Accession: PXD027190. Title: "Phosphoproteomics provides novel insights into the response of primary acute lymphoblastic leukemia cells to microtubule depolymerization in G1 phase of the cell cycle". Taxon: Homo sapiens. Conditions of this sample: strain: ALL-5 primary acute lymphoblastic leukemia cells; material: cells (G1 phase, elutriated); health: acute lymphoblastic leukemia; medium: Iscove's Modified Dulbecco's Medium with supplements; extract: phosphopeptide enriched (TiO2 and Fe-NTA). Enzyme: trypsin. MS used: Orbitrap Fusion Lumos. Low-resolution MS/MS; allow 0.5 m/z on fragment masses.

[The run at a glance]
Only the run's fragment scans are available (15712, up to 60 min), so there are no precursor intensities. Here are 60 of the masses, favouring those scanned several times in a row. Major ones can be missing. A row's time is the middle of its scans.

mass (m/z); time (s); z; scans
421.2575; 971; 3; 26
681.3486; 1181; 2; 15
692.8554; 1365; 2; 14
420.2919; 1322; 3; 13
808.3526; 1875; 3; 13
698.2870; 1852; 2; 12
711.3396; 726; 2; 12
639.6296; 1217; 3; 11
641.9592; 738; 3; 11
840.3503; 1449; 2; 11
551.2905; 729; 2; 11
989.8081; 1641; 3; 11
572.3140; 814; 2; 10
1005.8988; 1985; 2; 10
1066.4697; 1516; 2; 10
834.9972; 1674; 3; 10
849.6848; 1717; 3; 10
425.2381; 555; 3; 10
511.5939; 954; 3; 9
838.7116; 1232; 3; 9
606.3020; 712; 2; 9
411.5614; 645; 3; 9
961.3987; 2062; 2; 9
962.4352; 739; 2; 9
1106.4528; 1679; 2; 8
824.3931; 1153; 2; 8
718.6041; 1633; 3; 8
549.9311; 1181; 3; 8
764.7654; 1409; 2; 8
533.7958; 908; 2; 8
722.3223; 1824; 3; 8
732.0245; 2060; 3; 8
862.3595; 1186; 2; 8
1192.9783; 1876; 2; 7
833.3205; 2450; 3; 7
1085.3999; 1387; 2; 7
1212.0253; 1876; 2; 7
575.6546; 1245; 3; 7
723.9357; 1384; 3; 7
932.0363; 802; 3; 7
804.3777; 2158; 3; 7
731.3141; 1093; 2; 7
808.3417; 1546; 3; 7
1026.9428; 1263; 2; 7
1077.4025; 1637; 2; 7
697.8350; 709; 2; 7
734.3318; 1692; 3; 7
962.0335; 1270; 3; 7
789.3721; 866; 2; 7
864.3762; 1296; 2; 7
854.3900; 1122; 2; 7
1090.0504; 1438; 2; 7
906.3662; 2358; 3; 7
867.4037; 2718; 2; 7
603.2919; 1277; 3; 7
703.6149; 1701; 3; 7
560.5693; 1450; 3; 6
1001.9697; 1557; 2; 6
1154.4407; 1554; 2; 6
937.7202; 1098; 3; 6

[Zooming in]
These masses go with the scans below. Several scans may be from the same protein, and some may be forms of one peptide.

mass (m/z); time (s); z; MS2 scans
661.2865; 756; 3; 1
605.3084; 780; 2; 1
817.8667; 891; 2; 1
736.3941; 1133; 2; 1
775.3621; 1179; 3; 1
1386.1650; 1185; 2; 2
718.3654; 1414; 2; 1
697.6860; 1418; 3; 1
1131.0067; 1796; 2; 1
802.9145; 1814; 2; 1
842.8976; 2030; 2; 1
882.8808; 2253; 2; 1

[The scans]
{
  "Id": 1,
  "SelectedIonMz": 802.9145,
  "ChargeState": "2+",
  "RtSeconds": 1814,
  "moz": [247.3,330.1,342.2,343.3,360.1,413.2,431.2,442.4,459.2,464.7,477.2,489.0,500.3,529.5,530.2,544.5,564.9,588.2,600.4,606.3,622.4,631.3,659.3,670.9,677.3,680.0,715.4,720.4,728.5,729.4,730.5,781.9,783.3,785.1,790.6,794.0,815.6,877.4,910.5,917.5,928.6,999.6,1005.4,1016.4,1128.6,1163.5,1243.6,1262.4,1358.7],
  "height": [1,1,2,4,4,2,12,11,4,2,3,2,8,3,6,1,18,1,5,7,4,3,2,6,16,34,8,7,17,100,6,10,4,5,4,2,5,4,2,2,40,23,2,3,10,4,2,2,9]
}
Best match: [TMT6plex]-IVSAQSLAEDDVE
How sure: very high
Source protein: Mitochondrial import receptor subunit TOM20 homolog (TOMM20, Q15388)
Annotated peaks:
ion	m/z
b1	343.3
b2	442.4
y4-H2O	459.2
y4	477.2
b3	529.5
b4	600.4
y5	606.3
y6-H2O	659.3
y6	677.3
b5	728.5
parent-H2O++	794.0
b6	815.6
y8	877.4
b7-H2O	910.5
b7	928.6
b8	999.6
y9	1005.4
b9	1128.6
y11	1163.5
b10	1243.6
b11	1358.7

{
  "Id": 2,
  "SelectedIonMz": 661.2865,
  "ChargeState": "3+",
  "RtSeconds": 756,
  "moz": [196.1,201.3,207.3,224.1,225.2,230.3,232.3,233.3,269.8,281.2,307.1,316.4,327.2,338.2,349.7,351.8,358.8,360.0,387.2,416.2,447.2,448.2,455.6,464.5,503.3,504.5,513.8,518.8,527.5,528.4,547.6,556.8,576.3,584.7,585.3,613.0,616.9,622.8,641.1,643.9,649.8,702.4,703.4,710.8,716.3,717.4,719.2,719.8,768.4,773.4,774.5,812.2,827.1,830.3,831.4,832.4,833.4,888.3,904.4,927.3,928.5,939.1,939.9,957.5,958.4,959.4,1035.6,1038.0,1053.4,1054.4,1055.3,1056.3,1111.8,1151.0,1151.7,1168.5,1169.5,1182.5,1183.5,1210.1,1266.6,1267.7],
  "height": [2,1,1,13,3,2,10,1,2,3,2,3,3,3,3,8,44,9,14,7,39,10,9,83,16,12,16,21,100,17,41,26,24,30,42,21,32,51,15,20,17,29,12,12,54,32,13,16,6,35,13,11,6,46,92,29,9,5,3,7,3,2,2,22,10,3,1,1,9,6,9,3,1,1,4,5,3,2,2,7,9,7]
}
Best match: [TMT6plex]-SGEQAEGS[Phospho]PGGPGDSQGR
How sure: very high
Source protein: Cyclin-dependent kinase inhibitor 1 (CDKN1A, P38936)
Annotated peaks:
ion	m/z
y4++	224.1
y2	232.3
y7++	358.8
y8++	387.2
y4	447.2
y4 isotope	448.2
y10++	464.5
b3	503.3
y12-H3PO4++ or b9-H3PO4++	527.5
y11++	547.6
y12++	576.3
b11-H3PO4++	584.7
y13++	641.1
b5	702.4
b5 isotope	703.4
b13++	710.8
y7	716.3
y7 isotope	717.4
b14-H3PO4++	719.8
b14++	768.4
y8	773.4
y8 isotope	774.5
b15++	812.2
b16-H3PO4++	827.1
y9	830.3
b6	831.4
b6 isotope	832.4
b7	888.3
b17++	904.4
y10	927.3
y10 isotope	928.5
b8-H3PO4	957.5
b8-H3PO4 isotope	958.4
y12-H3PO4	1053.4
y12-H3PO4 isotope	1054.4
b8	1055.3
b8 isotope	1056.3
b11-H3PO4	1168.5
b11-H3PO4 isotope	1169.5
y13-H3PO4	1182.5
b11	1266.6
b11 isotope	1267.7

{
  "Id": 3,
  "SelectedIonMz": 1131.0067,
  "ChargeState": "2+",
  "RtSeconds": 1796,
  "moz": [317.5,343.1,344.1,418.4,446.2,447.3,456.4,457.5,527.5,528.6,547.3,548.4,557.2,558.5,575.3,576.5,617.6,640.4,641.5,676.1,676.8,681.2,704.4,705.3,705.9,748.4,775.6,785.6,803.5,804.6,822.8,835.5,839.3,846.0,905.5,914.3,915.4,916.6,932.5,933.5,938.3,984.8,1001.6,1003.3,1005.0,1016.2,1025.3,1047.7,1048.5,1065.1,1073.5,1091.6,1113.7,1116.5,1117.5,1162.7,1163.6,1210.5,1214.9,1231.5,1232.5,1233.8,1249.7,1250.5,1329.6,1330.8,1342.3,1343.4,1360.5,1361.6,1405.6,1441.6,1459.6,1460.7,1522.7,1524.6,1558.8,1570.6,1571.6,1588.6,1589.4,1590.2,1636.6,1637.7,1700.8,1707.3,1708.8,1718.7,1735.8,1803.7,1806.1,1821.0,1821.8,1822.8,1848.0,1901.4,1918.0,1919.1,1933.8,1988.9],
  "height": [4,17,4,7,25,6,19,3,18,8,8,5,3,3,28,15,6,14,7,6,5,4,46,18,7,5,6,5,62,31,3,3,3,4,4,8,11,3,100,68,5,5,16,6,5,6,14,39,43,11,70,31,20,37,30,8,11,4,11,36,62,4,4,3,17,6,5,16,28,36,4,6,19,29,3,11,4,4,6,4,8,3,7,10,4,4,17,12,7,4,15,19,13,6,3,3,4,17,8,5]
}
Best match: [TMT6plex]-SEEEVES[Phospho]DDEYLALPAR
How sure: high
Not ruled out: [TMT6plex]-S[Phospho]EEEVESDDEYLALPAR (very low)
Source protein: Centrosomal protein of 68 kDa (CEP68, Q76N32)
Annotated peaks for the first candidate:
ion	m/z
y3	343.1
a2	418.4
b2	446.2
b2 isotope	447.3
y4	456.4
y4 isotope	457.5
y5	527.5
y5 isotope	528.6
a3	547.3
b3-H2O	557.2
b3	575.3
y6	640.4
y6 isotope	641.5
b4	704.4
b4 isotope	705.3
a5	775.6
y7 or b5	803.5
b6-H2O	914.3
y8 or b6	932.5
b7-H3PO4	1001.6
y9	1047.7
b8-H3PO4	1116.5
b8-H3PO4 isotope	1117.5
y10	1162.7
b9-H3PO4 or y11-H3PO4	1231.5
y11 or b9	1329.6
b10-H3PO4 or y12-H3PO4	1360.5
y13-H3PO4	1459.6
b14-H3PO4	1821.0
b15-H3PO4	1918.0
b16-H3PO4	1988.9

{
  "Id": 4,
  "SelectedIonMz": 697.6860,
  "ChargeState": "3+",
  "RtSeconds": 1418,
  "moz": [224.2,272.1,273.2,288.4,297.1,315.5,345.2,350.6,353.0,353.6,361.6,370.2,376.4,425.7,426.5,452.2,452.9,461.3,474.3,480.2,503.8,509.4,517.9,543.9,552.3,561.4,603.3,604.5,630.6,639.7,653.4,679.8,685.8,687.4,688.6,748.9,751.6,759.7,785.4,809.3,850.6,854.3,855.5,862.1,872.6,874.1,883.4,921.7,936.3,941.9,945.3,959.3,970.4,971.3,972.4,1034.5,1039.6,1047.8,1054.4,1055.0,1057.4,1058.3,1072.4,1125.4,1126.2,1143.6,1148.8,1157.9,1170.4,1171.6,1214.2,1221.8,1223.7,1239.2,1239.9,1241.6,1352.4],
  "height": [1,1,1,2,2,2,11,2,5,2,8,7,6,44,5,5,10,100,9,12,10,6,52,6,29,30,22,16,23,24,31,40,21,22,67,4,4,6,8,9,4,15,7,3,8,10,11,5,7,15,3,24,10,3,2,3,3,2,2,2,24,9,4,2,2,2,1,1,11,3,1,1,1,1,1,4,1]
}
Best match: [TMT6plex]-LHNQQALSSS[Phospho]IEEGLR
How sure: high
Source protein: E3 ubiquitin-protein ligase RING1 (RING1, Q06587)
Annotated peaks:
ion	m/z
y3	345.2
b4++	361.6
b5++	425.7
b6++	461.3
y4	474.3
b2	480.2
b7++	517.9
b8-H2O++	552.3
b8++	561.4
y5	603.3
b10-H3PO4++	639.7
b10-H2O++ or b10-NH3++	679.8
b10++	688.6
y7-H3PO4	785.4
b12++	809.3
b5	850.6
y8-H3PO4	872.6
b13++	874.1
y7	883.4
b15++	959.3
y8	970.4
y8 isotope	971.3
b7	1034.5
y9	1057.4
y9 isotope	1058.3
y10-H3PO4	1072.4
y11-H3PO4	1143.6
y10	1170.4
y11	1241.6

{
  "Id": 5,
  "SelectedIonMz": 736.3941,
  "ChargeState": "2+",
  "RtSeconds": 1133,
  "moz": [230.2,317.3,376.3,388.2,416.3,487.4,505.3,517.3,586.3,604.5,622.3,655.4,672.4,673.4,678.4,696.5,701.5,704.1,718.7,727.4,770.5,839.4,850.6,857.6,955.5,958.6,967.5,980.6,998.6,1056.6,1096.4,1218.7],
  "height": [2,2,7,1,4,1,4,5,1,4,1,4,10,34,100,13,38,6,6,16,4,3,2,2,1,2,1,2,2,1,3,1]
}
Best match: [TMT6plex]-SVTSS[Phospho]PVEK[TMT6plex]
How sure: high
Not ruled out: [TMT6plex]-SVTS[Phospho]SPVEK[TMT6plex] (very low)
Source protein: Meiosis regulator and mRNA stability factor 1 (MARF1, Q9Y4F3)
Annotated peaks for the first candidate:
ion	m/z
y1	376.3
b2	416.3
y2	505.3
b3	517.3
b5-H3PO4	673.4
y4	701.5
parent-H2O++	727.4
y6-H3PO4	857.6
y7-H3PO4	958.6
b7	967.5
b8-H3PO4	998.6
b8	1096.4

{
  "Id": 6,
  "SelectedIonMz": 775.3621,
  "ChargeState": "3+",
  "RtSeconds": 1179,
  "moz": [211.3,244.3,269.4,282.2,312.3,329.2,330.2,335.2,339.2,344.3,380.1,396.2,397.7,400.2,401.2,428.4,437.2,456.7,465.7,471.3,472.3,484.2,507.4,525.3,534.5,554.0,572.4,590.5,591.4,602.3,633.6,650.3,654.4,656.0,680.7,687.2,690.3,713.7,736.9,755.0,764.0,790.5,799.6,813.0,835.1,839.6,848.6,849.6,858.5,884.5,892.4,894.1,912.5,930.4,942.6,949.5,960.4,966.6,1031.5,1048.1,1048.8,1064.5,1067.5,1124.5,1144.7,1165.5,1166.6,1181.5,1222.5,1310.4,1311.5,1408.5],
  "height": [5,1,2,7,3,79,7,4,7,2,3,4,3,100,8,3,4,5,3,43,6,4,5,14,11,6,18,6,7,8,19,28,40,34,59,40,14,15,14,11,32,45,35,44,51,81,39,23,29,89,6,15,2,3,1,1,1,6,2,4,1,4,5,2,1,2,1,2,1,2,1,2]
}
Best match: unknown

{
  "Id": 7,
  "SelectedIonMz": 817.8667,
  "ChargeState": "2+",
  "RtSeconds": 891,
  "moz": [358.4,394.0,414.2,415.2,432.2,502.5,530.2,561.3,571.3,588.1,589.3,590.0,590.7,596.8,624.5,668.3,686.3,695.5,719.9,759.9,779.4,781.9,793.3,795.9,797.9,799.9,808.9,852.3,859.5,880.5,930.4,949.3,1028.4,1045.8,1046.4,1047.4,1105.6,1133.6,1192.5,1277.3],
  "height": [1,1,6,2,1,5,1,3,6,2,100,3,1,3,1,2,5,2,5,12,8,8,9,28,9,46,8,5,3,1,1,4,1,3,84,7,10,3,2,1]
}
Best match: [TMT6plex]-QGSSPPPPQSS[Phospho]QE
How sure: high
Not ruled out: [TMT6plex]-QGSSPPPPQS[Phospho]SQE (very low)
Source protein: E3 ubiquitin-protein ligase MARCHF6 (MARCHF6, O60337)
Annotated peaks for the first candidate:
ion	m/z
y4-H3PO4	432.2
y4	530.2
a4	561.3
b4-H2O	571.3
b4	589.3
b5-H2O	668.3
b5	686.3
parent-H2O++	808.9
y7	852.3
b7	880.5
y8	949.3
y9-H2O	1028.4
y9	1046.4
y9 isotope	1047.4
b9	1105.6
y10	1133.6
b10	1192.5

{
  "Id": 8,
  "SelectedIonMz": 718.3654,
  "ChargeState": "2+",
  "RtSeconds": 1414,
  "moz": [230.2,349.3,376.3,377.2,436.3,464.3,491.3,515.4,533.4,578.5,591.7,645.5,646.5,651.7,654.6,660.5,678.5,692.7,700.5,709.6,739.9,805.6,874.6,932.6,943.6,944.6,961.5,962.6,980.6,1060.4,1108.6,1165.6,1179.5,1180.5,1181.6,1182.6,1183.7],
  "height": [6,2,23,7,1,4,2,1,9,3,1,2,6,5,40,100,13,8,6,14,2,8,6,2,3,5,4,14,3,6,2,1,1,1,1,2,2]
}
Best match: [TMT6plex]-FSS[Phospho]INSDK[TMT6plex]
How sure: high
Source protein: Synergin gamma (SYNRG, Q9UMZ2)
Annotated peaks:
ion	m/z
a1	349.3
y1	376.3
a2	436.3
b2	464.3
y2	491.3
b3-H3PO4	533.4
y3	578.5
b4-H3PO4	646.5
parent-H2O++	709.6
y5	805.6
y6-H3PO4	874.6
y7-H3PO4	961.5
b7-H3PO4	962.6
b7	1060.4

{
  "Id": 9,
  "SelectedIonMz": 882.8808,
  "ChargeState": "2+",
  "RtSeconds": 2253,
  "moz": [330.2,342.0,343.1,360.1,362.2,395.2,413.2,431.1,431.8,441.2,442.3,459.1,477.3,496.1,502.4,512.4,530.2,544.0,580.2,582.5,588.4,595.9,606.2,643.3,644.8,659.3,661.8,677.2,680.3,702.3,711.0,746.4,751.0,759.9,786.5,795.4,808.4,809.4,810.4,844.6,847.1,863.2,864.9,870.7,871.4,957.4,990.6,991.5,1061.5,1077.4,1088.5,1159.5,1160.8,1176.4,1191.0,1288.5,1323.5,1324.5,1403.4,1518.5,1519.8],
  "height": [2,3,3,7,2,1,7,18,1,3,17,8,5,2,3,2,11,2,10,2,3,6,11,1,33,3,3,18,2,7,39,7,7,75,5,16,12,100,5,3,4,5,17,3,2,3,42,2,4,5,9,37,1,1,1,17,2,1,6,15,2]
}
Relative to scan 1, the neutral mass is about 159.93 Da heavier. Recurring here: scan 1's b2, y4, y5 and y6. Shifted by that mass: that scan's b7 to 1088.5, b8 to 1159.5, b9 to 1288.5, b11 to 1518.5, y11 to 1323.5.
Best match: [TMT6plex]-IVS[Phospho]AQS[Phospho]LAEDDVE
How sure: very high
Source protein: Mitochondrial import receptor subunit TOM20 homolog (TOMM20, Q15388)
Annotated peaks:
ion	m/z
b2	442.3
y4-H2O	459.1
y4	477.3
b4-H3PO4	582.5
y5	606.2
y6-H2O	659.3
y6	677.2
b4	680.3
b11-H3PO4++	711.0
b5	808.4
b7-H3PO4	990.6
b7-H3PO4 isotope	991.5
b8-H3PO4	1061.5
b7	1088.5
b8	1159.5
b9	1288.5
y11	1323.5
y12-H3PO4	1324.5
b11	1518.5
b12-H3PO4	1519.8

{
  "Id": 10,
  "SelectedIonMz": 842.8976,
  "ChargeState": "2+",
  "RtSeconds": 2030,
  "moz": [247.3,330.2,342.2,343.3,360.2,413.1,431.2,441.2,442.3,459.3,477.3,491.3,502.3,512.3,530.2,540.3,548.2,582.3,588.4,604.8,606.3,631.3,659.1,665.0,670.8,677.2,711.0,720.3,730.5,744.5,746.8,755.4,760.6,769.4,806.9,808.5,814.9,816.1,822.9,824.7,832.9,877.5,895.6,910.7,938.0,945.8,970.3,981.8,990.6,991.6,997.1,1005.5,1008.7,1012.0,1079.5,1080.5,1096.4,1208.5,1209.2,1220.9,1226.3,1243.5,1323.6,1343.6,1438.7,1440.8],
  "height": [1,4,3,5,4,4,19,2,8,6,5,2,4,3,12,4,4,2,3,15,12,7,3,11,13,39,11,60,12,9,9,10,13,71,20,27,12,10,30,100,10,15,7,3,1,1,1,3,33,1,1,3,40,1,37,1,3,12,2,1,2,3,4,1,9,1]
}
Against scan 9, the neutral mass is about 79.97 Da lighter. Shared peaks include scan 9's b2, b5, y4, y5 and y6. Shifted by that mass: that scan's b7 to 1008.7, b8 to 1079.5, b9 to 1208.5, b11 to 1438.7, y11 to 1243.5.
Best match: [TMT6plex]-IVS[Phospho]AQSLAEDDVE
How sure: very high
Source protein: Mitochondrial import receptor subunit TOM20 homolog (TOMM20, Q15388)
Annotated peaks:
ion	m/z
b1	343.3
b2	442.3
y4-H2O	459.3
y4	477.3
b4-H3PO4	582.3
y5-H2O	588.4
y5	606.3
y6	677.2
b5	808.5
y8 or b6-H2O	877.5
b6	895.6
b7-H3PO4	910.7
b8-H3PO4	981.8
b7-H2O	990.6
y9	1005.5
b7	1008.7
b8	1079.5
b8 isotope	1080.5
b9	1208.5
y11	1243.5
b10	1323.6
b11	1438.7

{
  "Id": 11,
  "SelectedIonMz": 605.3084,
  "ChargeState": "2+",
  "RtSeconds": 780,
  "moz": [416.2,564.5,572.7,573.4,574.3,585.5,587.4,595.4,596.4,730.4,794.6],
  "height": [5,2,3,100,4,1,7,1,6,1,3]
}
Best match: [TMT6plex]-ADLSGM[Oxidation]SGAR
How sure: low
Source protein: Leukocyte elastase inhibitor (SERPINB1, P30740), if the peptide is right
Annotated peaks:
ion	m/z
b2	416.2
parent-H2O++	596.4

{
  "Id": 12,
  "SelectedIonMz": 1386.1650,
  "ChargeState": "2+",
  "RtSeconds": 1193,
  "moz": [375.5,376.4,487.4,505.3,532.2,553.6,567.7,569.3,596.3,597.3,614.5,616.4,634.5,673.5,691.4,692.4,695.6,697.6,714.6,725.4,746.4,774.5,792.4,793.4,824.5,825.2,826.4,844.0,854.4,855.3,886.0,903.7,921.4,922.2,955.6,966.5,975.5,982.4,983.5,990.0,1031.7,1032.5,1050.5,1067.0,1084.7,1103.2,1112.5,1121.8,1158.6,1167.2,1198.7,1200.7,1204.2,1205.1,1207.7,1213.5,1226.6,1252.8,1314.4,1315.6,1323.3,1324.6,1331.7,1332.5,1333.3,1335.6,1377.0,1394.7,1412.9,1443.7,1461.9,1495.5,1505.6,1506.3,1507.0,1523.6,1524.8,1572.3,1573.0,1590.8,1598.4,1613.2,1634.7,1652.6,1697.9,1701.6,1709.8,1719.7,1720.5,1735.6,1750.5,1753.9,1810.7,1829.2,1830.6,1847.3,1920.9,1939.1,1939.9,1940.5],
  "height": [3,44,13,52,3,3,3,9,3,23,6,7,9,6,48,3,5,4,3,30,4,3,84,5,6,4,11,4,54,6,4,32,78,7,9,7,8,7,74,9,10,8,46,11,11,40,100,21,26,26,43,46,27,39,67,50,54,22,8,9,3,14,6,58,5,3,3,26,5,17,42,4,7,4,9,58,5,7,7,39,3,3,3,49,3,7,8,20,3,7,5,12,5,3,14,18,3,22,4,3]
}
Best match: [TMT6plex]-TSNS[Phospho]QHGNSAPSLLM[Oxidation]PLPGT[Phospho]K[TMT6plex]
How sure: low
Not ruled out: [TMT6plex]-TS[Phospho]NSQHGNSAPSLLM[Oxidation]PLPGT[Phospho]K[TMT6plex] (very low); [TMT6plex]-TSNSQHGNSAPS[Phospho]LLM[Oxidation]PLPGT[Phospho]K[TMT6plex] (very low); [TMT6plex]-T[Phospho]SNSQHGNSAPSLLM[Oxidation]PLPGT[Phospho]K[TMT6plex] (very low)
Source protein: Synergin gamma (SYNRG, Q9UMZ2)
Annotated peaks for the first candidate:
ion	m/z
y1	376.4
b3	532.2
y3-H2O	596.3
y3-NH3	597.3
y3	614.5
y10++ or y11-H3PO4++	691.4
y5	824.5
y6	921.4
b20++	1198.7
b13-H2O	1573.0
b13	1590.8
y16-H3PO4	1847.3

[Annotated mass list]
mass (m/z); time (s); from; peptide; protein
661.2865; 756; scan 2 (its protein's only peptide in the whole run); [TMT6plex]-SGEQAEGS[Phospho]PGGPGDSQGR; CDKN1A (rests on one peptide)
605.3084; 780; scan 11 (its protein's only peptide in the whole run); [TMT6plex]-ADLSGM[Oxidation]SGAR (uncertain); SERPINB1, if the peptide is right (rests on one peptide)
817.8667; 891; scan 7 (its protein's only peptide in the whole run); [TMT6plex]-QGSSPPPPQSS[Phospho]QE (site uncertain); MARCHF6 (rests on one peptide)
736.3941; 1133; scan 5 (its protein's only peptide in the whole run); [TMT6plex]-SVTSS[Phospho]PVEK[TMT6plex] (site uncertain); MARF1 (rests on one peptide)
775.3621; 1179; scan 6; unknown; -
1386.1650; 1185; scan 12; [TMT6plex]-TSNS[Phospho]QHGNSAPSLLM[Oxidation]PLPGT[Phospho]K[TMT6plex] (site uncertain); SYNRG
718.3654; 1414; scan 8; [TMT6plex]-FSS[Phospho]INSDK[TMT6plex]; SYNRG
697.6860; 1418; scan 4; [TMT6plex]-LHNQQALSSS[Phospho]IEEGLR; RING1
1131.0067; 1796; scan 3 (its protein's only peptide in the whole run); [TMT6plex]-SEEEVES[Phospho]DDEYLALPAR (site uncertain); CEP68 (rests on one peptide)
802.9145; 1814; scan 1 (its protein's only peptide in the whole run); [TMT6plex]-IVSAQSLAEDDVE; TOMM20 (rests on one peptide)
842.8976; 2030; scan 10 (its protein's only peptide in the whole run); [TMT6plex]-IVS[Phospho]AQSLAEDDVE; TOMM20 (rests on one peptide)
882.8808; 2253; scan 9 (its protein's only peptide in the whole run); [TMT6plex]-IVS[Phospho]AQS[Phospho]LAEDDVE; TOMM20 (rests on one peptide)

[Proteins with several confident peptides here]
- Scans 8 and 12: 2 peptides of Synergin gamma (SYNRG, Q9UMZ2). These scans cover residues 486-506 and 784-791 of its 1314 residues.